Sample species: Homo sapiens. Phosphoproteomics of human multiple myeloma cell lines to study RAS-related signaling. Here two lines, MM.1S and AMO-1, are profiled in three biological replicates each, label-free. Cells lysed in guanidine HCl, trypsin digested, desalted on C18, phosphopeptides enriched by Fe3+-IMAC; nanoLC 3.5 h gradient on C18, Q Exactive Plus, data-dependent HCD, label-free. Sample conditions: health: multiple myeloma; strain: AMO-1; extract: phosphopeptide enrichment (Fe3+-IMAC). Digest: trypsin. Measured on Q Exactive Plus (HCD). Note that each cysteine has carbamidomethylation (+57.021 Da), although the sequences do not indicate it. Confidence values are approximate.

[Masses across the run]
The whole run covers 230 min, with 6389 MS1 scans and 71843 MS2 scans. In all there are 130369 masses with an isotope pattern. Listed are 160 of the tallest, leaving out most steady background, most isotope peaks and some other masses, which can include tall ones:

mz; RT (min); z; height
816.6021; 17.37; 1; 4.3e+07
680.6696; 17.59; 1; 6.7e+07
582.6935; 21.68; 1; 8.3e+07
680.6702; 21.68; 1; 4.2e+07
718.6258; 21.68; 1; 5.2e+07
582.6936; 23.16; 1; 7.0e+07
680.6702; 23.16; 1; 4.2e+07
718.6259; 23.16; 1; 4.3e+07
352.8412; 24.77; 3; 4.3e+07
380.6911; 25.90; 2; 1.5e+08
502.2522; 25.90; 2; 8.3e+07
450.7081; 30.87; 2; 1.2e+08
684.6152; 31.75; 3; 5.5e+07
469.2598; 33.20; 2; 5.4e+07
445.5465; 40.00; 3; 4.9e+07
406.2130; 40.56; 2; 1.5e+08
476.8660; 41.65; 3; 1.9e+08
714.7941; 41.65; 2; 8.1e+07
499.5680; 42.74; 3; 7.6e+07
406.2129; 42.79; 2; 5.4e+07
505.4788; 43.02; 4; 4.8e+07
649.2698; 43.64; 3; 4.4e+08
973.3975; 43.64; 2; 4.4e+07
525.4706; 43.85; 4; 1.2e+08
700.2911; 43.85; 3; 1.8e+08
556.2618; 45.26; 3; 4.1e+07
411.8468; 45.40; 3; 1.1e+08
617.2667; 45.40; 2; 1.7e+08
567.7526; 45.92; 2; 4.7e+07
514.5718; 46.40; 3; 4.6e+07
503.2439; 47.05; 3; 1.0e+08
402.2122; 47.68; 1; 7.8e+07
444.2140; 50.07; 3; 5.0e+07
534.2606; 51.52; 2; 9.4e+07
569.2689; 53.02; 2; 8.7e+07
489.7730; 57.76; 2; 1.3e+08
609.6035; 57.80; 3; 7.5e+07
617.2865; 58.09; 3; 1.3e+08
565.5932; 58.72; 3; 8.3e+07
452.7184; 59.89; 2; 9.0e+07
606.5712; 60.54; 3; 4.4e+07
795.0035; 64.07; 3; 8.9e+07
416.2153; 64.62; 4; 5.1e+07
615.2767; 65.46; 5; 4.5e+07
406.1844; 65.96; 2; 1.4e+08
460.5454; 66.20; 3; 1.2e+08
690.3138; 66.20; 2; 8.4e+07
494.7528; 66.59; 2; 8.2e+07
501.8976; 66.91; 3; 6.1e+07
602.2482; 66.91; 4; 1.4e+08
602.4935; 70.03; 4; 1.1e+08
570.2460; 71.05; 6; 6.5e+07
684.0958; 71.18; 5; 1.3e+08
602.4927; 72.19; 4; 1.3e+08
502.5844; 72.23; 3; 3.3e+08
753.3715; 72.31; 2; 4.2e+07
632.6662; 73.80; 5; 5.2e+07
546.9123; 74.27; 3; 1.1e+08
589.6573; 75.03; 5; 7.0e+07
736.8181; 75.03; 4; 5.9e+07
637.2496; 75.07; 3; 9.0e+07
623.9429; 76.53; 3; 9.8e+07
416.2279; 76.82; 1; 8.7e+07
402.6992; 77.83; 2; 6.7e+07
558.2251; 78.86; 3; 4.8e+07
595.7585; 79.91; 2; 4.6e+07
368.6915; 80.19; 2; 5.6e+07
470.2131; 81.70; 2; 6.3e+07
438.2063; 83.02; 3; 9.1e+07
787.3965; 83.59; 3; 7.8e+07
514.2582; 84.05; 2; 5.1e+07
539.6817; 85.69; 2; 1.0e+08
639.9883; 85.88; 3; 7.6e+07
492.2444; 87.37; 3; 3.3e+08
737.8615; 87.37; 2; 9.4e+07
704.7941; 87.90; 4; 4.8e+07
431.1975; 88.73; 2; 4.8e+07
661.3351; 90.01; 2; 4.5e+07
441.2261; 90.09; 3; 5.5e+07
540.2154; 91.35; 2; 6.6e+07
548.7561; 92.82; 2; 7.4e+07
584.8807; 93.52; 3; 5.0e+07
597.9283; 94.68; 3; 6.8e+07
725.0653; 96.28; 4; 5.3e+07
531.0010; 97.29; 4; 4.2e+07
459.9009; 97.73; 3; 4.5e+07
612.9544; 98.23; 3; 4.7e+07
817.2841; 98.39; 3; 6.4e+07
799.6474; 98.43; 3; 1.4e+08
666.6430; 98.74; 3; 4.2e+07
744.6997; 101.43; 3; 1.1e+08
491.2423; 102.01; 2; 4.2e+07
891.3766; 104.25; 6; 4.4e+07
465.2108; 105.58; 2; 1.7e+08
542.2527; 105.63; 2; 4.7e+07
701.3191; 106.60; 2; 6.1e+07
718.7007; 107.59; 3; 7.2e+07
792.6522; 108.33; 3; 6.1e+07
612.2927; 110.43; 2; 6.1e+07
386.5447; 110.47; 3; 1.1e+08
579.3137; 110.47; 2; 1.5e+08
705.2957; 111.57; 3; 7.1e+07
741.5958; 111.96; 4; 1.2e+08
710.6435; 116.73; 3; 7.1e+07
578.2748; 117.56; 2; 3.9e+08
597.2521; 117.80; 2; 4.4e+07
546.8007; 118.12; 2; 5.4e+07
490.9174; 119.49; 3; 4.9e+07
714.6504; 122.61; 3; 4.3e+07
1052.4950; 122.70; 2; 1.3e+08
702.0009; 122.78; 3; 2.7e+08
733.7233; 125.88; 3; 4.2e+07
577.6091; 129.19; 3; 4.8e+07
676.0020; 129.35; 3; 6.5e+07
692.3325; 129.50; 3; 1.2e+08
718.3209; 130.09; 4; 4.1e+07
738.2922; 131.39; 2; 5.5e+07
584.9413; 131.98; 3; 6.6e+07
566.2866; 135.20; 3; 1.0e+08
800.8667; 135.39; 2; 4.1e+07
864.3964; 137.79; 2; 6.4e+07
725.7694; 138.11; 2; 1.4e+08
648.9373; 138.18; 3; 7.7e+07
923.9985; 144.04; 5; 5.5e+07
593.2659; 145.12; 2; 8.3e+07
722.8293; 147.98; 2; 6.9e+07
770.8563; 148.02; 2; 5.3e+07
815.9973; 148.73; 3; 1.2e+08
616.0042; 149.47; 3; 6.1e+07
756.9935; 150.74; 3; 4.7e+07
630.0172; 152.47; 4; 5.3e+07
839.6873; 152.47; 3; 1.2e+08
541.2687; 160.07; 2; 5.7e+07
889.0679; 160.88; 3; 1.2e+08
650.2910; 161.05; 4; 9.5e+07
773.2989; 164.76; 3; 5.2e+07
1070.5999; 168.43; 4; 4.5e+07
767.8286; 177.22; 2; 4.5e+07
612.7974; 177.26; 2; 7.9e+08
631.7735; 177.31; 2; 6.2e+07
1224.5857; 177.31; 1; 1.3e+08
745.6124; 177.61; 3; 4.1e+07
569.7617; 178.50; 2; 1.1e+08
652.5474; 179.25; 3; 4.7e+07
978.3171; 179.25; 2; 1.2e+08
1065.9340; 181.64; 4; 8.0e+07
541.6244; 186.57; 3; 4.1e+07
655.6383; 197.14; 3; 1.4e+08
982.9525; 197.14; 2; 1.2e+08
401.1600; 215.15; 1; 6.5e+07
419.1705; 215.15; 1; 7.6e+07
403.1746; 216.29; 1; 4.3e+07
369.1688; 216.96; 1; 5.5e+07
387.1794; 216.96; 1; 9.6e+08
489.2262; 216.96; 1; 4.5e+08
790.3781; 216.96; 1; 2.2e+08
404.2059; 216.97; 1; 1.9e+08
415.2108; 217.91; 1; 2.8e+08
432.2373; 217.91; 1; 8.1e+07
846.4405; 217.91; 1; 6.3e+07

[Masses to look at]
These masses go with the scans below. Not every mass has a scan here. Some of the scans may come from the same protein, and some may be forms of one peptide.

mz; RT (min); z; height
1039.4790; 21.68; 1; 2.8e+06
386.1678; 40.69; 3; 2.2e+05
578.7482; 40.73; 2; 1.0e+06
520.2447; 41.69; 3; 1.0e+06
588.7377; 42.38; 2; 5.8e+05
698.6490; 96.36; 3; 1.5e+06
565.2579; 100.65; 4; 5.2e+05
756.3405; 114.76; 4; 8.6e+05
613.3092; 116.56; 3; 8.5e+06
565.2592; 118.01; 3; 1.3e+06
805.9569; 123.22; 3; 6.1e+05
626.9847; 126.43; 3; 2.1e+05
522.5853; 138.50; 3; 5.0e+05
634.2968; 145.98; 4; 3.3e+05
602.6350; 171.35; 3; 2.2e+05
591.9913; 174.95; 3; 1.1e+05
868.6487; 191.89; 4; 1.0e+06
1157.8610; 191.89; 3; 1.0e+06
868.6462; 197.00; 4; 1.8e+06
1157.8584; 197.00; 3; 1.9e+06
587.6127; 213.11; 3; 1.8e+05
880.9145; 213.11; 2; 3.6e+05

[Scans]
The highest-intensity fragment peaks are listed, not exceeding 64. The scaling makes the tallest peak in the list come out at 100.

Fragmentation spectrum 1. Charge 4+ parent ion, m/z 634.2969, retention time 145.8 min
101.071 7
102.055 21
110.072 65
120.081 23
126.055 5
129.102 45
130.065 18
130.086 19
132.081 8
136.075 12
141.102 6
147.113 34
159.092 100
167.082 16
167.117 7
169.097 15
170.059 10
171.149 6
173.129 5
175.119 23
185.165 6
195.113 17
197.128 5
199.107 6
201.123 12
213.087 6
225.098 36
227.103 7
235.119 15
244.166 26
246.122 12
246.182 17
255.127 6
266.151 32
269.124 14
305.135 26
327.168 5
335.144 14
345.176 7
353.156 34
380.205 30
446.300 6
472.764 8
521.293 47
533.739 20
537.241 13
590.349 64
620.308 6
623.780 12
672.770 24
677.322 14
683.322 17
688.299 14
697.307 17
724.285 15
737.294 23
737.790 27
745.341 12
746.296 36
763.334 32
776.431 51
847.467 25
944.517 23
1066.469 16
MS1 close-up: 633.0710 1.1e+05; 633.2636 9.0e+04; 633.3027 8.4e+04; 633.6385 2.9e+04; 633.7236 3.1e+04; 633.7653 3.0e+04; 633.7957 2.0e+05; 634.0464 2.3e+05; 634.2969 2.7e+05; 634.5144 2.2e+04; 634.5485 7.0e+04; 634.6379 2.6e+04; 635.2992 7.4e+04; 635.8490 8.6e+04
Interpretation: HSQPSPEPHS(+79.97)PTEPPAWGSSIVK at M+2
Reliability: 0.98
Interpreted peaks: 101.071 (Q immonium) | 102.055 (E immonium) | 110.072 (H immonium) | 129.102 (y1-H2O) | 130.086 (y1-NH3) | 141.102 (internal-PA-CO) | 147.113 (y1) | 159.092 (W immonium) | 167.117 (internal-PP-CO) | 169.097 (internal-PA) | 173.129 (internal-SI-CO) | 195.113 (internal-PP) | 199.107 (internal-PT) | 201.123 (internal-SI) | 225.098 (b2) | 227.103 (internal-PE) | 235.119 (internal-PH) | 246.182 (y2) | 266.151 (internal-PPA) | 269.124 (b5^2) | 335.144 (b3-H2O) | 345.176 (internal-GSSI) | 353.156 (b3) | 380.205 (y7-NH3^2) | 446.300 (y4) | 472.764 (y9^2) | 521.293 (y10^2) | 533.739 (b10-H3PO4^2) | 537.241 (b5) | 590.349 (y6) | 672.770 (b12-H2O^2) | 697.307 (b13-H3PO4^2) | 737.294 (b13-H2O^2) | 737.790 (b13-NH3^2) | 746.296 (b13^2) | 763.334 (b7) | 776.431 (y7) | 847.467 (y8) | 944.517 (y9) | 1066.469 (b10-H3PO4)

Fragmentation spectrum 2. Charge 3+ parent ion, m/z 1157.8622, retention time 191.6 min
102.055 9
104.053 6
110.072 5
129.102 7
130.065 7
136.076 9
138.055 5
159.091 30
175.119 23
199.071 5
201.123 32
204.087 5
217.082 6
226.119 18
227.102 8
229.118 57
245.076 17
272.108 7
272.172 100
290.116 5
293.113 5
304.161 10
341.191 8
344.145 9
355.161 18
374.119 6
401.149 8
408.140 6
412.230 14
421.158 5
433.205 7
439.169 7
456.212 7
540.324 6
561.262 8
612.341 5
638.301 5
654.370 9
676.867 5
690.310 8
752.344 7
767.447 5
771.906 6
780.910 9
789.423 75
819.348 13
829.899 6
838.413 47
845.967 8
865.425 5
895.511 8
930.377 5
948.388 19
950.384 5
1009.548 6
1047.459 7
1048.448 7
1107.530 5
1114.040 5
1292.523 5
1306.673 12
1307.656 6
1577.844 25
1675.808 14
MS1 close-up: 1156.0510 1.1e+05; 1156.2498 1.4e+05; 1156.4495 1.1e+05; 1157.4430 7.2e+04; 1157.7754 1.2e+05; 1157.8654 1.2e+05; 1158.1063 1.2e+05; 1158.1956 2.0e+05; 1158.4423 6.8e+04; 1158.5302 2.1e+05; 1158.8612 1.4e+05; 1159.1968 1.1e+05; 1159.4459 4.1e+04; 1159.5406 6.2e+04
Interpretation: VEM(+15.99)GTSSQNDVDMSWIPQETLNQINKAS(+79.97)PR
Reliability: 0.55
Alternative assignments: VEMGTSSQNDVDM(+15.99)SWIPQETLNQINKAS(+79.97)PR (0.45)
Localization is not certain.
Interpreted peaks (best match): 102.055 (E immonium) | 104.053 (M immonium) | 159.091 (W immonium) | 175.119 (y1) | 201.123 (a2) | 226.119 (internal-PQ) | 229.118 (b2) | 272.172 (y2) | 341.191 (y3-H3PO4) | 355.161 (internal-PQE) | 412.230 (y4-H3PO4) | 421.158 (y3-H2O) | 439.169 (y3) | 456.212 (internal-PQET) | 540.324 (y5-H3PO4) | 612.341 (y11-H3PO4^2) | 638.301 (y5) | 654.370 (y6-H3PO4) | 676.867 (y12-H3PO4^2) | 752.344 (y6) | 767.447 (y7-H3PO4) | 789.423 (y14-H3PO4^2) | 829.899 (y14-NH3^2) | 838.413 (y14^2) | 845.967 (y15-H3PO4^2) | 865.425 (y7) | 895.511 (y8-H3PO4) | 950.384 (b9) | 1009.548 (y9-H3PO4) | 1107.530 (y9) | 1577.844 (y14-H3PO4) | 1675.808 (y14)

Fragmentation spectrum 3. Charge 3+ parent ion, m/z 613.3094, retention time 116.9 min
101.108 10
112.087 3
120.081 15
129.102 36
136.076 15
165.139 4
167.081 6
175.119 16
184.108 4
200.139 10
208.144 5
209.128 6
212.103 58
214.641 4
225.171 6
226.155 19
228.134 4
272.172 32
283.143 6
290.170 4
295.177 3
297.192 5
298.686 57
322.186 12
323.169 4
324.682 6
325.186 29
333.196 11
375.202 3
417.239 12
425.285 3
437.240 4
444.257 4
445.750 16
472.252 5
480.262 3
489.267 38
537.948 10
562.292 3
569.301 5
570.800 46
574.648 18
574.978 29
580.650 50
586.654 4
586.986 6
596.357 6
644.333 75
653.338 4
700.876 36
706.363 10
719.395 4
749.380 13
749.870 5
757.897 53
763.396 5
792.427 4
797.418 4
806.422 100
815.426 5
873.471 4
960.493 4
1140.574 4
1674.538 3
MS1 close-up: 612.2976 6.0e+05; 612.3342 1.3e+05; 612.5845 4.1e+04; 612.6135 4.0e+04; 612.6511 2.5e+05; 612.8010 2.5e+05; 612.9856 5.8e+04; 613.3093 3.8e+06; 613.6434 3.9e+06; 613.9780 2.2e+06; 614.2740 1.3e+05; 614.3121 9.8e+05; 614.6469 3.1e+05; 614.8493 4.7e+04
Interpretation: KPNIFYSGPAS(+79.97)PARPR
Reliability: 0.99
Interpreted peaks: 101.108 (a1) | 112.087 (R-NH3 immonium) | 120.081 (F immonium) | 136.076 (Y immonium) | 175.119 (y1) | 184.108 (internal-PN-CO) | 200.139 (internal-NI-CO) | 208.144 (b2-H2O) | 209.128 (b2-NH3) | 212.103 (internal-PN) | 214.641 (y3^2) | 226.155 (b2) | 228.134 (internal-NI) | 272.172 (y2) | 290.170 (y5-NH3^2) | 298.686 (y5^2) | 322.186 (b3-H2O) | 323.169 (b3-NH3) | 325.186 (internal-PNI) | 333.196 (y6-H3PO4^2) | 375.202 (internal-NIF) | 417.239 (y8-H3PO4^2) | 445.750 (y9-H3PO4^2) | 489.267 (y10-H3PO4^2) | 570.800 (y11-H3PO4^2) | 580.650 (precursor-H3PO4^3) | 596.357 (y5) | 644.333 (y12-H3PO4^2) | 700.876 (y13-H3PO4^2) | 749.870 (y13^2) | 757.897 (y14-H3PO4^2) | 806.422 (y15-H3PO4^2)

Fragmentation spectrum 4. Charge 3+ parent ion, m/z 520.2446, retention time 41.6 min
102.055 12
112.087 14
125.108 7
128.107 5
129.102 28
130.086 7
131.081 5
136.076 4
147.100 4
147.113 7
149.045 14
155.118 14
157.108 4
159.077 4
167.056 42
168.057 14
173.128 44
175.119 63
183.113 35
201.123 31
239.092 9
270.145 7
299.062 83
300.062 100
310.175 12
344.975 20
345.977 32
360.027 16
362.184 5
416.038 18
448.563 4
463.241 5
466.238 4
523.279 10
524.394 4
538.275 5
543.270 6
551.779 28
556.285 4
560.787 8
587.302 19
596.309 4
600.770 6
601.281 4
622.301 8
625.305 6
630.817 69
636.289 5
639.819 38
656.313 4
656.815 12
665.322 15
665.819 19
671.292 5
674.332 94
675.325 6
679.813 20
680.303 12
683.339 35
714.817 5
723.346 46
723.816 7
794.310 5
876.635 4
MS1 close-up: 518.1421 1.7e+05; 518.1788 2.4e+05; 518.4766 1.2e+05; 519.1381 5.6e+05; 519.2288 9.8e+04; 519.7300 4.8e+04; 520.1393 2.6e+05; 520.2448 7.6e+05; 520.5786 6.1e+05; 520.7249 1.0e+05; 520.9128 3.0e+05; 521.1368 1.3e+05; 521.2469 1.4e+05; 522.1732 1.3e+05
Interpretation: LSSAGPRS(+79.97)PYCKR
Reliability: 0.99
Interpreted peaks: 112.087 (R-NH3 immonium) | 131.081 (internal-SA-CO) | 136.076 (Y immonium) | 157.108 (y1-H2O) | 159.077 (internal-SA) | 173.128 (a2) | 175.119 (y1) | 183.113 (b2-H2O) | 201.123 (b2) | 270.145 (b3-H2O) | 362.184 (y5^2) | 463.241 (y3) | 551.779 (y9-H3PO4^2) | 587.302 (y10-H3PO4^2) | 600.770 (y9^2) | 630.817 (y11-H3PO4^2) | 636.289 (y10^2) | 671.292 (y11-NH3^2) | 674.332 (y12-H3PO4^2)

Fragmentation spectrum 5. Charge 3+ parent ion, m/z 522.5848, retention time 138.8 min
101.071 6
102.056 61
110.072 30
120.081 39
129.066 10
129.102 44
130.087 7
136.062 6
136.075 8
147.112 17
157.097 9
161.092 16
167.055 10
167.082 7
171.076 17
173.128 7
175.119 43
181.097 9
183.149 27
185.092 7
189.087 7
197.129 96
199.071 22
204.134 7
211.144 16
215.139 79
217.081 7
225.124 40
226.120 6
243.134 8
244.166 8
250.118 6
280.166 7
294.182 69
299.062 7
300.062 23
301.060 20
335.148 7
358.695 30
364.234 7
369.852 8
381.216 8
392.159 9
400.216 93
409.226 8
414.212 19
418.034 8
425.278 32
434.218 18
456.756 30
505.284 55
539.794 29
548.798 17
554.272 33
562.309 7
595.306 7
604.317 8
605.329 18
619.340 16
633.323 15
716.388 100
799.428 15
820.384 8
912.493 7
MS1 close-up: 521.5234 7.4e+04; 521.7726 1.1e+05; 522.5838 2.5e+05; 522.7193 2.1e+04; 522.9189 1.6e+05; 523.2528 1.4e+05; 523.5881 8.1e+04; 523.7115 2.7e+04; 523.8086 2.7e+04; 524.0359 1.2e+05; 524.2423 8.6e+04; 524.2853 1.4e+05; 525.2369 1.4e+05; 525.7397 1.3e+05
Interpretation: ELESPLT(+79.97)PGKVCR
Reliability: 0.99
Interpreted peaks: 102.056 (a1) | 157.097 (internal-SP-CO) | 167.082 (internal-SP-H2O) | 175.119 (y1) | 183.149 (internal-PL-CO) | 185.092 (internal-SP) | 189.087 (internal-ES-CO) | 199.071 (internal-ES-H2O) | 211.144 (internal-PL) | 215.139 (a2) | 217.081 (internal-ES) | 225.124 (b2-H2O) | 243.134 (b2) | 335.148 (y2) | 358.695 (y6^2) | 392.159 (internal-PLT(+79.97)) | 400.216 (y7-H3PO4^2) | 434.218 (y3) | 456.756 (y8-H3PO4^2) | 505.284 (y9-H3PO4^2) | 548.798 (y10-H3PO4^2) | 554.272 (y9^2) | 562.309 (y4) | 619.340 (y5) | 716.388 (y6) | 799.428 (y7-H3PO4)

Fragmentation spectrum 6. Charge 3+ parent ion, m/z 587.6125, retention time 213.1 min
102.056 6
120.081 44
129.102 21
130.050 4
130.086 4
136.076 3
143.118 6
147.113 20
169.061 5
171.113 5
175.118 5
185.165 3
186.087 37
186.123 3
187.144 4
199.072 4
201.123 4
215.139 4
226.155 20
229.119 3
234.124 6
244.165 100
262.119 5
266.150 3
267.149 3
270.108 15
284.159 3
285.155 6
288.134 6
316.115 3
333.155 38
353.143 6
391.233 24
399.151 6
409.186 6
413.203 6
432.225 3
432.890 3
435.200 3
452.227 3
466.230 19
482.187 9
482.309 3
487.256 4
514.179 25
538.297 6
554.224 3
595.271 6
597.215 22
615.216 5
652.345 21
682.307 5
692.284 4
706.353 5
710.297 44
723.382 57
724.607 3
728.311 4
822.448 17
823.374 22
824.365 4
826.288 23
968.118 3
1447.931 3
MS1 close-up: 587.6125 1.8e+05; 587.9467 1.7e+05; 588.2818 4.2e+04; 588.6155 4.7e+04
Interpretation: ITS(+79.97)EAEDLVANFFPK
Reliability: 0.95
Interpreted peaks: 102.056 (E immonium) | 120.081 (F immonium) | 129.102 (y1-H2O) | 130.086 (y1-NH3) | 143.118 (internal-VA-CO) | 147.113 (y1) | 171.113 (internal-VA) | 186.087 (internal-AN) | 187.144 (a2) | 201.123 (internal-DL-CO) | 215.139 (b2) | 226.155 (y2-H2O) | 229.119 (internal-DL) | 234.124 (internal-NF-CO) | 244.165 (y2) | 262.119 (internal-NF) | 284.159 (b3-H3PO4) | 285.155 (internal-VAN) | 316.115 (internal-AED) | 333.155 (internal-ANF) | 391.233 (y3) | 409.186 (internal-NFF) | 413.203 (b4-H3PO4) | 432.225 (internal-VANF) | 538.297 (y4) | 652.345 (y5) | 706.353 (y6-NH3) | 723.382 (y6) | 728.311 (b7-H3PO4) | 822.448 (y7) | 824.365 (y14^2) | 826.288 (b7)

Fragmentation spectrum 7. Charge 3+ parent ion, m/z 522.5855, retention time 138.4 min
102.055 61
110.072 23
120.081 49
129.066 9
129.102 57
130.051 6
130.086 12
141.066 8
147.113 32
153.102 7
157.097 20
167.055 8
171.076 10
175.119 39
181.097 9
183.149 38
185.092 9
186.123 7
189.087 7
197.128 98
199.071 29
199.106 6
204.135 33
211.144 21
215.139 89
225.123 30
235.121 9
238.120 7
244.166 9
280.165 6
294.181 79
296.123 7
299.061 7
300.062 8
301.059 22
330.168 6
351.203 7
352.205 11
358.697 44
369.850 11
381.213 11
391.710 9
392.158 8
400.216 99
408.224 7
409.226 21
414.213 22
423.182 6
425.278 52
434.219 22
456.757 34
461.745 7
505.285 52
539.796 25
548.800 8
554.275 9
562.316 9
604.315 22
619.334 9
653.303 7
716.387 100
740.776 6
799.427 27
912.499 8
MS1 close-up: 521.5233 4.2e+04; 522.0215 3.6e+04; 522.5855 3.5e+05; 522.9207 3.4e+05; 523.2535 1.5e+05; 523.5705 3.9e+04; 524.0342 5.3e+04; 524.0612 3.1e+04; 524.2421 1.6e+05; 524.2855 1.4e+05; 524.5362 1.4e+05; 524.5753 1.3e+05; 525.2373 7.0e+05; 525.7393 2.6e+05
The same precursor as scan 5 and at about the same time. The peaks in common include scan 5's y1, y3, y4, y5, y6, y6^2 and y9^2.
Interpretation: ELESPLT(+79.97)PGKVCR
Reliability: 0.99
Interpreted peaks: 102.055 (a1) | 157.097 (internal-SP-CO) | 175.119 (y1) | 183.149 (internal-PL-CO) | 185.092 (internal-SP) | 186.123 (internal-GK) | 211.144 (internal-PL) | 215.139 (a2) | 225.123 (b2-H2O) | 330.168 (internal-LES) | 358.697 (y6^2) | 392.158 (internal-PLT(+79.97)) | 400.216 (y7-H3PO4^2) | 434.219 (y3) | 456.757 (y8-H3PO4^2) | 505.285 (y9-H3PO4^2) | 548.800 (y10-H3PO4^2) | 554.275 (y9^2) | 562.316 (y4) | 619.334 (y5) | 653.303 (y11-H2O^2) | 716.387 (y6) | 799.427 (y7-H3PO4)

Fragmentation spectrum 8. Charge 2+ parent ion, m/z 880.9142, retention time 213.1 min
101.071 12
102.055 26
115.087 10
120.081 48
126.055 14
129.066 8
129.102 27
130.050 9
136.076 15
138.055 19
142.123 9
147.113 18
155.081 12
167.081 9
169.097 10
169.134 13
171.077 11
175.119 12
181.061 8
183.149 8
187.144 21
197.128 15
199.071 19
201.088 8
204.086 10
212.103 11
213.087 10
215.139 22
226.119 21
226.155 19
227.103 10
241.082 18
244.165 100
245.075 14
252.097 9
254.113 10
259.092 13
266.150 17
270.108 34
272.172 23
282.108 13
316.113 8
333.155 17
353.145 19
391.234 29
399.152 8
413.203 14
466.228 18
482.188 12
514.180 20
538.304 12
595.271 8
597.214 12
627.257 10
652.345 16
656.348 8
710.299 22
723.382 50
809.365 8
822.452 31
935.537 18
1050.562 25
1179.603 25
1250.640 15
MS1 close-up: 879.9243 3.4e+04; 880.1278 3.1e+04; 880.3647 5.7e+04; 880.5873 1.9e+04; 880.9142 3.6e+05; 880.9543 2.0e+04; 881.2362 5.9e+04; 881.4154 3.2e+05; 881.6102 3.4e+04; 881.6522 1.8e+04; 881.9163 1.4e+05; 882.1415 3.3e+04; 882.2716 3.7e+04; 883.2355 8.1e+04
The same neutral mass as scan 6, at another charge and at about the same time. Shared peaks include that scan's b2, y1, y2, y3, y4, y5, y6 and y7.
Interpretation: ITS(+79.97)EAEDLVANFFPK
Reliability: 0.85
Alternative assignments: IT(+79.97)SEAEDLVANFFPK (0.10)
Localization is not certain.
Interpreted peaks (best match): 102.055 (E immonium) | 120.081 (F immonium) | 129.102 (y1-H2O) | 147.113 (y1) | 187.144 (a2) | 197.128 (b2-H2O) | 201.088 (internal-EA) | 215.139 (b2) | 226.155 (y2-H2O) | 244.165 (y2) | 245.075 (internal-ED) | 316.113 (internal-AED) | 333.155 (internal-ANF) | 391.234 (y3) | 413.203 (b4-H3PO4) | 538.304 (y4) | 652.345 (y5) | 723.382 (y6) | 822.452 (y7) | 935.537 (y8) | 1050.562 (y9) | 1179.603 (y10) | 1250.640 (y11)

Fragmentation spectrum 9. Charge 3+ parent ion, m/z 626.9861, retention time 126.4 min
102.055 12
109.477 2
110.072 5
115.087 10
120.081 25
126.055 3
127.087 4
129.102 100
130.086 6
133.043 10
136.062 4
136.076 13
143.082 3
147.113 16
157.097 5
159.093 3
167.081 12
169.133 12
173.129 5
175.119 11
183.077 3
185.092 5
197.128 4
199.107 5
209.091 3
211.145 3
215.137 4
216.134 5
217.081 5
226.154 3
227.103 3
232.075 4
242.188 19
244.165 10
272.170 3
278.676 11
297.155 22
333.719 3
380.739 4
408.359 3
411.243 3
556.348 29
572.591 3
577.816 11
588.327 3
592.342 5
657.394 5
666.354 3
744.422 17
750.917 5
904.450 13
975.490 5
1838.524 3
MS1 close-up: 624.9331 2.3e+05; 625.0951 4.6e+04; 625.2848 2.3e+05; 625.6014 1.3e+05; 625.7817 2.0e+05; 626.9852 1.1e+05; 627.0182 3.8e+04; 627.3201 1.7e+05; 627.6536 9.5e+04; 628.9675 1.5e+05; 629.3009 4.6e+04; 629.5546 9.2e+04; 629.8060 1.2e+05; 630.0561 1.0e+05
Interpretation: LKTPST(+79.97)PVACSTPAQLK
Reliability: 0.50
Alternative assignments: LKTPS(+79.97)TPVACSTPAQLK (0.20); LKT(+79.97)PSTPVACSTPAQLK (0.20)
Localization is not certain.
Interpreted peaks (best match): 129.102 (y1-H2O) | 130.086 (y1-NH3) | 133.043 (C(cam) immonium) | 147.113 (y1) | 242.188 (b2) | 278.676 (y5^2) | 297.155 (internal-PAQ) | 556.348 (y5) | 657.394 (y6) | 744.422 (y7) | 904.450 (b8) | 975.490 (b9)

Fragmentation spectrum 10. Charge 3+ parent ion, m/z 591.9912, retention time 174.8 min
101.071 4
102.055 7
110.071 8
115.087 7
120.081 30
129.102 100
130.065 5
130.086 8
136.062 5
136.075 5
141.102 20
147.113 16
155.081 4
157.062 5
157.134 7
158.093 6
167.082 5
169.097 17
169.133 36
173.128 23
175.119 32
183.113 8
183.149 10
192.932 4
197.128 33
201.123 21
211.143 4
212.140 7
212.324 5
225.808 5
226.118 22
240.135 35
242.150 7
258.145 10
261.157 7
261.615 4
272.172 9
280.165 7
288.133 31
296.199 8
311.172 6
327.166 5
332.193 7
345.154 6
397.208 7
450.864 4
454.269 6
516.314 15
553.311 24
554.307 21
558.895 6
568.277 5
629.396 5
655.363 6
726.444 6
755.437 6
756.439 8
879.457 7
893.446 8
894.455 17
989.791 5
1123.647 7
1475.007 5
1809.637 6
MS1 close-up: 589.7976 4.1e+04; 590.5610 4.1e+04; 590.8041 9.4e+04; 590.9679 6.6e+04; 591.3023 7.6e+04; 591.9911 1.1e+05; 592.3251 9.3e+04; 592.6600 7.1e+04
Interpretation: KEPVVGGTLS(+79.97)PLALANK
Reliability: 0.95
Interpreted peaks: 102.055 (E immonium) | 129.102 (y1-H2O) | 130.086 (y1-NH3) | 147.113 (y1) | 169.097 (b3-H2O^2) | 240.135 (b2-H2O) | 258.145 (b2) | 261.157 (y2) | 332.193 (y3) | 454.269 (b4) | 516.314 (y5) | 629.396 (y6) | 726.444 (y7) | 893.446 (y8) | 1123.647 (y12-H3PO4)

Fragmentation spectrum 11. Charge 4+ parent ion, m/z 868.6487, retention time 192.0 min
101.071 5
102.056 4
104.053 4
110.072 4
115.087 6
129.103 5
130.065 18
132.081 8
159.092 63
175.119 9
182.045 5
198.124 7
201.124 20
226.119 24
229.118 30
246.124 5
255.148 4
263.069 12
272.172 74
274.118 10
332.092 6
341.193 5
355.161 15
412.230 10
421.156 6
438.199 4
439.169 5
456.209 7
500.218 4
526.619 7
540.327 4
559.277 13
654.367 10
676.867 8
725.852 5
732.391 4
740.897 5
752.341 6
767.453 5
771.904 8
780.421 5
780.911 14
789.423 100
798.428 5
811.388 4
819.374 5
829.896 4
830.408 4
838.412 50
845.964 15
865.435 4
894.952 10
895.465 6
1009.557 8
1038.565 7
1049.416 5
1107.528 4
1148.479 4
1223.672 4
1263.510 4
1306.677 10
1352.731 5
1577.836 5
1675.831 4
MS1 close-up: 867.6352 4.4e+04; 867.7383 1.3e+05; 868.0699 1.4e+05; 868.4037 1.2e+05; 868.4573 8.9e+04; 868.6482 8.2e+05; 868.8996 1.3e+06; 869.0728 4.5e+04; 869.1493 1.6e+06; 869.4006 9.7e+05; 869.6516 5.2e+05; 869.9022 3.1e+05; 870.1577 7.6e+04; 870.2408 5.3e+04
Interpretation: VEMGTSSQNDVDM(+15.99)SWIPQETLNQINKAS(+79.97)PR
Reliability: 0.98
Interpreted peaks: 101.071 (Q immonium) | 102.056 (E immonium) | 104.053 (M immonium) | 159.092 (W immonium) | 175.119 (y1) | 198.124 (internal-PQ-CO) | 201.124 (a2) | 226.119 (internal-PQ) | 229.118 (b2) | 246.124 (internal-SW-CO) | 255.148 (y2-NH3) | 263.069 (internal-DM(+15.99)) | 272.172 (y2) | 274.118 (internal-SW) | 341.193 (y3-H3PO4) | 355.161 (internal-PQE) | 412.230 (y4-H3PO4) | 421.156 (y3-H2O) | 439.169 (y3) | 456.209 (internal-PQET) | 500.218 (b5-H2O) | 540.327 (y5-H3PO4) | 559.277 (y14^3) | 654.367 (y6-H3PO4) | 676.867 (y12-H3PO4^2) | 725.852 (y12^2) | 740.897 (y13-H3PO4^2) | 752.341 (y6) | 767.453 (y7-H3PO4) | 789.423 (y14-H3PO4^2) | 829.896 (y14-NH3^2) | 838.412 (y14^2) | 845.964 (y15-H3PO4^2) | 865.435 (y7) | 894.952 (y15^2) | 1009.557 (y9-H3PO4) | 1049.416 (b10) | 1107.528 (y9) | 1148.479 (b11) | 1223.672 (y11-H3PO4) | 1263.510 (b12) | 1352.731 (y12-H3PO4) | 1577.836 (y14-H3PO4) | 1675.831 (y14)

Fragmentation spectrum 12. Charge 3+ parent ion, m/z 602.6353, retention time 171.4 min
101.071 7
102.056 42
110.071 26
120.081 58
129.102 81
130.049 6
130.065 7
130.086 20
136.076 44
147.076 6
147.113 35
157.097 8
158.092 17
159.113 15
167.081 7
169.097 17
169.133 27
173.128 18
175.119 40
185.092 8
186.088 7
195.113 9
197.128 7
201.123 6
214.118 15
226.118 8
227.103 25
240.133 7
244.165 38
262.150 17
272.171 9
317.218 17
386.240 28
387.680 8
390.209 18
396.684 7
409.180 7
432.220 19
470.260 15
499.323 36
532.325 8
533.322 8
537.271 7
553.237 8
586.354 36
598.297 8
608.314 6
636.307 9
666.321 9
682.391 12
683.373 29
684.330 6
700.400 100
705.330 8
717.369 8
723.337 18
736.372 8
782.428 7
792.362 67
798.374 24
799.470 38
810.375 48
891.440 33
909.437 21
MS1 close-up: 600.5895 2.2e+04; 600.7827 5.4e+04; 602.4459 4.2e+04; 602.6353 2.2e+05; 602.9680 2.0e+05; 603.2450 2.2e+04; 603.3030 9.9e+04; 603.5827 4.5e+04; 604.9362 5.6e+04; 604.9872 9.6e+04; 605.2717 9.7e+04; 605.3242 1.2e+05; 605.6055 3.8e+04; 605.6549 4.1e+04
Interpretation: SSPHGSLGSVVNSLS(+79.97)GLK
Reliability: 0.90
Interpreted peaks: 110.071 (H immonium) | 129.102 (y1-H2O) | 130.086 (y1-NH3) | 147.076 (a2) | 147.113 (y1) | 157.097 (internal-SP-CO) | 159.113 (y3^2) | 167.081 (internal-SP-H2O) | 173.128 (internal-SL-CO) | 185.092 (internal-SP) | 201.123 (internal-SL) | 214.118 (internal-VN) | 317.218 (y3) | 386.240 (y4-H3PO4) | 396.684 (b9-H2O^2) | 409.180 (b4) | 499.323 (y5-H3PO4) | 553.237 (b6) | 586.354 (y6-H3PO4) | 666.321 (b7) | 684.330 (y6) | 700.400 (y7-H3PO4) | 705.330 (b8-H2O) | 723.337 (b8) | 792.362 (b9-H2O) | 798.374 (y7) | 799.470 (y8-H3PO4) | 810.375 (b9) | 891.440 (b10-H2O) | 909.437 (b10)

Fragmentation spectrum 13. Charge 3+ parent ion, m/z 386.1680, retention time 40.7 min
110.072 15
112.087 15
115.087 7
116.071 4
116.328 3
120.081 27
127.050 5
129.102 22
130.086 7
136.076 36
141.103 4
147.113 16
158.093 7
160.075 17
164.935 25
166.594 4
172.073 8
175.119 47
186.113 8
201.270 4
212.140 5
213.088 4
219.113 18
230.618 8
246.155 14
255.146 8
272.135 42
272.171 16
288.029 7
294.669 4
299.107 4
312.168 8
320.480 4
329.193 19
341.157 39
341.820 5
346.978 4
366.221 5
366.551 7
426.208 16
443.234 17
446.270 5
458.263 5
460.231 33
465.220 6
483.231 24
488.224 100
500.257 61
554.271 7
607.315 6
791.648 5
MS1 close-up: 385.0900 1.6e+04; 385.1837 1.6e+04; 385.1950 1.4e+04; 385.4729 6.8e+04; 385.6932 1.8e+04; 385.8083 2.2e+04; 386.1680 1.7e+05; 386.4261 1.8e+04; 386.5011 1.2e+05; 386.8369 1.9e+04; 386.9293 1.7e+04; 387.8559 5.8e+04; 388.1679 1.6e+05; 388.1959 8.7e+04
Interpretation: RDS(+79.97)FAGNGPR
Reliability: 0.99
Interpreted peaks: 112.087 (R-NH3 immonium) | 120.081 (F immonium) | 158.093 (y1-NH3) | 172.073 (internal-GN) | 175.119 (y1) | 219.113 (internal-FA) | 255.146 (y2-NH3) | 272.135 (b2) | 272.171 (y2) | 312.168 (y3-NH3) | 329.193 (y3) | 341.157 (b3-H3PO4) | 426.208 (y4-NH3) | 443.234 (y4) | 483.231 (y5-NH3) | 488.224 (b4-H3PO4) | 500.257 (y5) | 554.271 (y6-NH3)

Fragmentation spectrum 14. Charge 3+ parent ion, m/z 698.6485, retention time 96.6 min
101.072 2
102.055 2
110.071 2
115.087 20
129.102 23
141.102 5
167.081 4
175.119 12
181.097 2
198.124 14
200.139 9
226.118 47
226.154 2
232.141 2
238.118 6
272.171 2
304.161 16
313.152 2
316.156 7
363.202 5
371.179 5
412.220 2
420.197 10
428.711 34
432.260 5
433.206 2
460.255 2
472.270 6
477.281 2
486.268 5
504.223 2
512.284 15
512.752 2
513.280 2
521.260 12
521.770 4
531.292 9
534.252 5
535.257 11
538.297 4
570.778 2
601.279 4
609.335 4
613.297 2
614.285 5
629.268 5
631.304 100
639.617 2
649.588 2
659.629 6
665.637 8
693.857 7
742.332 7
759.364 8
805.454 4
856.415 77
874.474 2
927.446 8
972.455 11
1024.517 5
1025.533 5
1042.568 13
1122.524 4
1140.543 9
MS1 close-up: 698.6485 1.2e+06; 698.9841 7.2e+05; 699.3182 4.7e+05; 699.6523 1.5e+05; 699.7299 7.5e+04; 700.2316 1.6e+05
Interpretation: AKTQT(+79.97)PPVS(+79.97)PAPQPTEER
Reliability: 0.95
Interpreted peaks: 101.072 (Q immonium) | 102.055 (E immonium) | 175.119 (y1) | 198.124 (internal-PQ-CO) | 200.139 (b2) | 226.118 (internal-PQ) | 304.161 (y2) | 316.156 (y5^2) | 371.179 (y6-H2O^2) | 412.220 (b4-NH3) | 420.197 (y7-NH3^2) | 428.711 (y7^2) | 433.206 (y3) | 512.284 (b5-H3PO4) | 512.752 (y9^2) | 534.252 (y4) | 535.257 (b10-H3PO4^2) | 570.778 (b11-H3PO4^2) | 609.335 (b6-H3PO4) | 613.297 (y5-H2O) | 629.268 (internal-PPVS(+79.97)PA) | 631.304 (y5) | 693.857 (y13-H3PO4^2) | 742.332 (y6-NH3) | 759.364 (y6) | 805.454 (b8-H3PO4) | 856.415 (y7) | 927.446 (y8) | 972.455 (b9-H3PO4) | 1140.543 (b11-H3PO4)

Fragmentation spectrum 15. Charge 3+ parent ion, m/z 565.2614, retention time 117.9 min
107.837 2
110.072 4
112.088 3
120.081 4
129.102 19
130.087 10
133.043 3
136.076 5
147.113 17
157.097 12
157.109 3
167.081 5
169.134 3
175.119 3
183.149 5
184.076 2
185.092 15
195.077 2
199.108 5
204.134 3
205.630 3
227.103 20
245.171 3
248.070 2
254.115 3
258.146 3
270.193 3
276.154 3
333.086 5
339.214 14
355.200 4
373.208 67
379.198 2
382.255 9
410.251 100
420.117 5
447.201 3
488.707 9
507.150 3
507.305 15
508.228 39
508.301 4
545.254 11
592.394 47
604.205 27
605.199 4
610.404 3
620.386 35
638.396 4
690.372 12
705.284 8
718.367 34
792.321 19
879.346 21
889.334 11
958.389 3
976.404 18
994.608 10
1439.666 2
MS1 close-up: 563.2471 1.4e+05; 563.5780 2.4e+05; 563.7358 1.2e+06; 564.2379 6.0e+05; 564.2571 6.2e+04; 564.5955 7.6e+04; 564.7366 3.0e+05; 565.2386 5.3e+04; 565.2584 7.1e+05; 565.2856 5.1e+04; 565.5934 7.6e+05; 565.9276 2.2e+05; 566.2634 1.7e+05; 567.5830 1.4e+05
Interpretation: RLS(+79.97)APLPSSCGDPEK
Reliability: 0.99
Interpreted peaks: 112.088 (R-NH3 immonium) | 129.102 (y1-H2O) | 130.087 (y1-NH3) | 133.043 (C(cam) immonium) | 147.113 (y1) | 157.097 (internal-PS-CO) | 167.081 (internal-PS-H2O) | 185.092 (internal-PS) | 199.108 (internal-PE-CO) | 205.630 (b4-H3PO4^2) | 227.103 (internal-PE) | 248.070 (internal-SC) | 258.146 (y2-H2O) | 270.193 (b2) | 276.154 (y2) | 333.086 (internal-CGD) | 339.214 (b3-H3PO4) | 355.200 (y3-H2O) | 373.208 (y3) | 410.251 (b4-H3PO4) | 420.117 (internal-SCGD) | 488.707 (y9^2) | 507.305 (b5-H3PO4) | 508.228 (b4) | 545.254 (y5) | 604.205 (internal-PSSCGD) | 620.386 (b6-H3PO4) | 690.372 (a6) | 705.284 (y6) | 718.367 (b6) | 792.321 (y7) | 879.346 (y8) | 958.389 (y9-H2O) | 976.404 (y9) | 1439.666 (y14-H3PO4)

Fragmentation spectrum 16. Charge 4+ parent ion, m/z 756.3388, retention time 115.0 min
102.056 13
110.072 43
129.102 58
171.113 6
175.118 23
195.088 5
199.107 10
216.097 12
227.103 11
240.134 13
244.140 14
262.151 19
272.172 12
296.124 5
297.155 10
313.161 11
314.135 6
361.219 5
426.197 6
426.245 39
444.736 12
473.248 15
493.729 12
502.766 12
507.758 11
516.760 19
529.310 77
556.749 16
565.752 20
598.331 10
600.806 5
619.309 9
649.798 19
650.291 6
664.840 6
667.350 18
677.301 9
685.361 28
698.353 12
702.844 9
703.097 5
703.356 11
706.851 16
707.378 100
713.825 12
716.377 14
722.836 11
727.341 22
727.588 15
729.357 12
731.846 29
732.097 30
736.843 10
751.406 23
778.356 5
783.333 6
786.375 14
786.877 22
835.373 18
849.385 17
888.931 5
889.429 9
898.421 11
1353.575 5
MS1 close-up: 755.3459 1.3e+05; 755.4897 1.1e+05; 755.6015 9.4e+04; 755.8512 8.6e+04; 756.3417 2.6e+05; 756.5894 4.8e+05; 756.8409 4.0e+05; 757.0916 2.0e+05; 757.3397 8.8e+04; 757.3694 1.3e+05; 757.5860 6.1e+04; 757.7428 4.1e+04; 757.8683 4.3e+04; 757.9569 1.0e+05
Interpretation: RSS(+79.97)LPLDHGSPAQENPESEKSS(+79.97)PAVSR
Reliability: 0.80
Alternative assignments: RS(+79.97)SLPLDHGSPAQENPESEKSS(+79.97)PAVSR (0.10); RSS(+79.97)LPLDHGSPAQENPESEKS(+79.97)SPAVSR (0.05)
Localization is not certain.
Interpreted peaks (best match): 102.056 (E immonium) | 110.072 (H immonium) | 171.113 (internal-AV) | 175.118 (y1) | 195.088 (internal-HG) | 199.107 (internal-PE-CO) | 227.103 (internal-PE) | 244.140 (b2) | 262.151 (y2) | 296.124 (internal-PES-H2O) | 297.155 (internal-PAQ) | 313.161 (b3-H3PO4) | 314.135 (internal-PES) | 361.219 (y3) | 426.197 (internal-PAQE) | 426.245 (b4-H3PO4) | 444.736 (b8-H3PO4^2) | 473.248 (b9-H3PO4^2) | 493.729 (b8^2) | 516.760 (b10-H3PO4^2) | 529.310 (y5) | 556.749 (b10-H2O^2) | 565.752 (b10^2) | 598.331 (y6-H3PO4) | 600.806 (b12-H3PO4^2) | 649.798 (b12^2) | 664.840 (b13-H3PO4^2) | 677.301 (y12^2) | 685.361 (y7-H3PO4) | 713.825 (b13^2) | 729.357 (b14-H3PO4^2) | 731.846 (precursor-H3PO4^4) | 732.097 (precursor-H3PO4^4 13C) | 751.406 (b7-H3PO4) | 778.356 (b14^2) | 783.333 (y7) | 786.375 (b15-H3PO4^2) | 786.877 (b15-H3PO4^2 13C) | 835.373 (b15^2) | 849.385 (b7)

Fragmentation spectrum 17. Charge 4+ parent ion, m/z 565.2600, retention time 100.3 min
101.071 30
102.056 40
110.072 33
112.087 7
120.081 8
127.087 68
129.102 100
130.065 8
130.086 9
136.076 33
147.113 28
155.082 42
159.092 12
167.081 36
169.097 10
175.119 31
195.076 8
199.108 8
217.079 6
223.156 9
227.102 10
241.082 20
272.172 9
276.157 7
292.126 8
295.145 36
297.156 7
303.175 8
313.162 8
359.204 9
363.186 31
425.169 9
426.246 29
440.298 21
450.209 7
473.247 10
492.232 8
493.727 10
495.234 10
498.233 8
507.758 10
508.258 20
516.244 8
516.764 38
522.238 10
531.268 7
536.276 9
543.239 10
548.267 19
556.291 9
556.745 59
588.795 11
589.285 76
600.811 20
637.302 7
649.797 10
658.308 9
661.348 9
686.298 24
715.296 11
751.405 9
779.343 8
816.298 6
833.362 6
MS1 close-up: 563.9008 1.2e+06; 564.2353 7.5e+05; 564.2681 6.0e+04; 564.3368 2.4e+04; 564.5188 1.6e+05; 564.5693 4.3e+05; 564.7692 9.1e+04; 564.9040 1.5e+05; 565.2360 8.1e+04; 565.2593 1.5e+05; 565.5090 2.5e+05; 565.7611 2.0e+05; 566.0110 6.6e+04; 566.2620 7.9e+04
Interpretation: RSS(+79.97)LPLDHGSPAQENPESEK
Reliability: 0.65
Alternative assignments: RS(+79.97)SLPLDHGSPAQENPESEK (0.30)
Localization is not certain.
Interpreted peaks (best match): 101.071 (Q immonium) | 102.056 (E immonium) | 110.072 (H immonium) | 112.087 (R-NH3 immonium) | 129.102 (y1-H2O) | 130.086 (y1-NH3) | 147.113 (y1) | 276.157 (y2) | 295.145 (y5^2) | 297.156 (internal-PAQ) | 313.162 (b3-H3PO4) | 363.186 (y3) | 426.246 (b4-H3PO4) | 473.247 (b9-H3PO4^2) | 492.232 (y4) | 493.727 (b8^2) | 516.244 (y9^2) | 516.764 (b10-H3PO4^2) | 522.238 (b9^2) | 556.745 (b10-H2O^2) | 589.285 (y5) | 600.811 (b12-H3PO4^2) | 649.797 (b12^2) | 686.298 (y6-NH3) | 751.405 (b7-H3PO4)

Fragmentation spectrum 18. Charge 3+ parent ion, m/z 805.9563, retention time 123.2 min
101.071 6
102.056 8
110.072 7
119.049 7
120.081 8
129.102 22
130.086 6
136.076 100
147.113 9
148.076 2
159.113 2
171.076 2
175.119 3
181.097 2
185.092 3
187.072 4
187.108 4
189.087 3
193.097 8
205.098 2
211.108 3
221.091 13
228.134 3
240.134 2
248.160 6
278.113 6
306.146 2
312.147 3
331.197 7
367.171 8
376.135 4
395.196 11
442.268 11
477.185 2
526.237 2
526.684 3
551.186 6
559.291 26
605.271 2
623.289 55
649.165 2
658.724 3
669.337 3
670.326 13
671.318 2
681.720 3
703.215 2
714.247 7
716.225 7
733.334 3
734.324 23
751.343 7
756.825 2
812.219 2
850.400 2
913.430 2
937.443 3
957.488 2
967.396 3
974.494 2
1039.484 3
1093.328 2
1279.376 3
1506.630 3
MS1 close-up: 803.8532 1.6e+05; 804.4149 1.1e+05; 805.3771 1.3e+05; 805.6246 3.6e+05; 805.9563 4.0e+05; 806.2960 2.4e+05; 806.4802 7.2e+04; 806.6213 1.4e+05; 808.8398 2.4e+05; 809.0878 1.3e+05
Interpretation: YGGDS(+79.97)DHPS(+79.97)DGETSVQPMM(+15.99)TK at M+1
Reliability: 0.80
Alternative assignments: YGGDS(+79.97)DHPSDGET(+79.97)SVQPMM(+15.99)TK at M+1 (0.10); YGGDS(+79.97)DHPS(+79.97)DGETSVQPM(+15.99)MTK at M+1 (0.05)
Localization is not certain.
Interpreted peaks (best match): 101.071 (Q immonium) | 102.056 (E immonium) | 110.072 (H immonium) | 129.102 (y1-H2O) | 130.086 (y1-NH3) | 136.076 (Y immonium) | 147.113 (y1) | 159.113 (internal-SV-CO) | 171.076 (internal-TS-H2O) | 187.072 (internal-GE) | 187.108 (internal-SV) | 189.087 (internal-TS) | 193.097 (a2) | 221.091 (b2) | 228.134 (internal-VQ) | 248.160 (y2) | 278.113 (b3) | 312.147 (y5^2) | 331.197 (y3-CH4SO) | 367.171 (y6-H2O^2) | 376.135 (internal-PMM(+15.99)) | 395.196 (y3) | 477.185 (internal-PMM(+15.99)T) | 526.237 (y4) | 559.291 (y5-CH4SO) | 605.271 (y5-H2O) | 623.289 (y5) | 714.247 (b7-H3PO4) | 733.334 (y6-H2O) | 734.324 (y6-NH3) | 751.343 (y6) | 812.219 (b7) | 850.400 (y7) | 937.443 (y8) | 974.494 (y9-CH4SO) | 1093.328 (b10-H3PO4) | 1279.376 (b12-H3PO4)

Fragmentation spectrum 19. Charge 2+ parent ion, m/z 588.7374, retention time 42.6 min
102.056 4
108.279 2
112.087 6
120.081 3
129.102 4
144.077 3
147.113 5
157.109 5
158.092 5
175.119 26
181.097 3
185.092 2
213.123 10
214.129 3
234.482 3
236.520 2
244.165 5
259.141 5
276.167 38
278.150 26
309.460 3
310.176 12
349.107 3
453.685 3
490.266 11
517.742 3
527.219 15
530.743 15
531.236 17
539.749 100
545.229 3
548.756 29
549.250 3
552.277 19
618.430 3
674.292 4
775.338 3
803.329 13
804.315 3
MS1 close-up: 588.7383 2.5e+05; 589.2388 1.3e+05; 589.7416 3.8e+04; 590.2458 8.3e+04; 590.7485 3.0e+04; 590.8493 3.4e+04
Interpretation: RGS(+79.97)EDFETR
Reliability: 0.99
Interpreted peaks: 102.056 (E immonium) | 112.087 (R-NH3 immonium) | 120.081 (F immonium) | 157.109 (y1-H2O) | 158.092 (y1-NH3) | 175.119 (y1) | 214.129 (b2) | 259.141 (y2-NH3) | 276.167 (y2) | 527.219 (b5-H3PO4) | 539.749 (precursor-H3PO4^2) | 552.277 (y4) | 674.292 (b6-H3PO4) | 803.329 (b7-H3PO4)

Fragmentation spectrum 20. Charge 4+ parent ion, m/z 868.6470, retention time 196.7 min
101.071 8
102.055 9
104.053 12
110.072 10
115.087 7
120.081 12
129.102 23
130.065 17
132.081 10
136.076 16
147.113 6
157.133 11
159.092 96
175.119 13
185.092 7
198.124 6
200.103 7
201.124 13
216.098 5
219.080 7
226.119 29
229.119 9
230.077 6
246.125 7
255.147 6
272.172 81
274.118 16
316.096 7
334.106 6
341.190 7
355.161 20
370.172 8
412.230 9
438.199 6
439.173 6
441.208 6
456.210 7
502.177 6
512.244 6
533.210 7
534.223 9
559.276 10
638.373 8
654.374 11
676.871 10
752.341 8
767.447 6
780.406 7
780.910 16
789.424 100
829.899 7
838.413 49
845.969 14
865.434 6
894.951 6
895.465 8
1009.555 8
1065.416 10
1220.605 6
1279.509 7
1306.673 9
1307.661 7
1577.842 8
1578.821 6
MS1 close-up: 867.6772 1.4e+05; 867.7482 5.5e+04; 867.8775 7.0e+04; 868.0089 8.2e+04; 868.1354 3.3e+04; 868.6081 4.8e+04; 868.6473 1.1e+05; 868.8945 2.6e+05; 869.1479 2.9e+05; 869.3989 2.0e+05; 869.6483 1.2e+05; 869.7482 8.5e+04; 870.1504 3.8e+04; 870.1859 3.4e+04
The same precursor as scan 11, but 5 min later. A modification may sit on another residue here, which would move the fragments between the two sites. Shared peaks include that scan's y1, y2, y3, y6, y7, y14^2, y14^3 and y15^2.
Interpretation: VEM(+15.99)GTSSQNDVDMSWIPQETLNQINKAS(+79.97)PR
Reliability: 0.99
Interpreted peaks: 101.071 (Q immonium) | 102.055 (E immonium) | 104.053 (M immonium) | 159.092 (W immonium) | 175.119 (y1) | 198.124 (internal-PQ-CO) | 201.124 (a2) | 216.098 (internal-SQ) | 219.080 (internal-MS) | 226.119 (internal-PQ) | 229.119 (b2) | 230.077 (internal-ND) | 246.125 (internal-SW-CO) | 255.147 (y2-NH3) | 272.172 (y2) | 274.118 (internal-SW) | 316.096 (internal-EM(+15.99)G-H2O) | 334.106 (internal-EM(+15.99)G) | 341.190 (y3-H3PO4) | 355.161 (internal-PQE) | 412.230 (y4-H3PO4) | 439.173 (y3) | 456.210 (internal-PQET) | 534.223 (b5) | 559.276 (y14^3) | 654.374 (y6-H3PO4) | 676.871 (y12-H3PO4^2) | 752.341 (y6) | 767.447 (y7-H3PO4) | 789.424 (y14-H3PO4^2) | 829.899 (y14-NH3^2) | 838.413 (y14^2) | 845.969 (y15-H3PO4^2) | 865.434 (y7) | 894.951 (y15^2) | 1009.555 (y9-H3PO4) | 1065.416 (b10) | 1220.605 (y10) | 1279.509 (b12) | 1577.842 (y14-H3PO4)

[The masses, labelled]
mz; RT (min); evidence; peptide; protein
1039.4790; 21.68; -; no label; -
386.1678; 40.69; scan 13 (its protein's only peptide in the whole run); RDS(+79.97)FAGNGPR; TNFRSF11A (rests on one peptide)
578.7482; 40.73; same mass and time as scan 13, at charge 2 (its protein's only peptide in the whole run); RDS(+79.97)FAGNGPR; TNFRSF11A (rests on one peptide)
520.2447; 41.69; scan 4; LSSAGPRS(+79.97)PYCKR; ATAD2
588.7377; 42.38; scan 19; RGS(+79.97)EDFETR; BCLAF3
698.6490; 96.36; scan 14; AKTQT(+79.97)PPVS(+79.97)PAPQPTEER; CTTN
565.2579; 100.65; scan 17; RSS(+79.97)LPLDHGSPAQENPESEK (site uncertain); DENND4C
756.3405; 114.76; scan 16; RSS(+79.97)LPLDHGSPAQENPESEKSS(+79.97)PAVSR (site uncertain); DENND4C
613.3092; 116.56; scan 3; KPNIFYSGPAS(+79.97)PARPR; ATAD2
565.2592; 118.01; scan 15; RLS(+79.97)APLPSSCGDPEK; RNF31
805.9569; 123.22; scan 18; YGGDS(+79.97)DHPS(+79.97)DGETSVQPMM(+15.99)TK at M+1 (site uncertain); DGCR8
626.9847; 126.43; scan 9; LKTPST(+79.97)PVACSTPAQLK (site uncertain); ATAD2
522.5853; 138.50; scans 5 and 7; ELESPLT(+79.97)PGKVCR; ZNF609
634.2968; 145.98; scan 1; HSQPSPEPHS(+79.97)PTEPPAWGSSIVK at M+2; DENND4C
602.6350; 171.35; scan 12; SSPHGSLGSVVNSLS(+79.97)GLK; DENND4C
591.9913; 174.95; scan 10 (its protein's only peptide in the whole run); KEPVVGGTLS(+79.97)PLALANK; PER1 (rests on one peptide)
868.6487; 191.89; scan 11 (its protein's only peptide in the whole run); VEMGTSSQNDVDM(+15.99)SWIPQETLNQINKAS(+79.97)PR; SSR1 (rests on one peptide)
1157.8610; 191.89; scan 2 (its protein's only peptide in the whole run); VEM(+15.99)GTSSQNDVDMSWIPQETLNQINKAS(+79.97)PR (site uncertain); SSR1 (rests on one peptide)
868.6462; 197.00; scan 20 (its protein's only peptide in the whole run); VEM(+15.99)GTSSQNDVDMSWIPQETLNQINKAS(+79.97)PR; SSR1 (rests on one peptide)
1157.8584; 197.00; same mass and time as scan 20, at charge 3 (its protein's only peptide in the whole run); VEM(+15.99)GTSSQNDVDMSWIPQETLNQINKAS(+79.97)PR; SSR1 (rests on one peptide)
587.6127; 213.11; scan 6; ITS(+79.97)EAEDLVANFFPK; PSME3
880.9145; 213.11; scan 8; ITS(+79.97)EAEDLVANFFPK (site uncertain); PSME3

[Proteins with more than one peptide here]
- Scans 1, 12, 16 and 17: 4 peptides of DENN domain-containing protein 4C (DENND4C, Q5VZ89). These scans cover residues 964-986, 1276-1302 and 1332-1349 of its 1909 residues.
- Scans 3, 4 and 9: 3 peptides of ATPase family AAA domain-containing protein 2 (ATAD2, Q6PL18). These scans cover residues 317-332, 335-347 and 1147-1163 of its 1390 residues.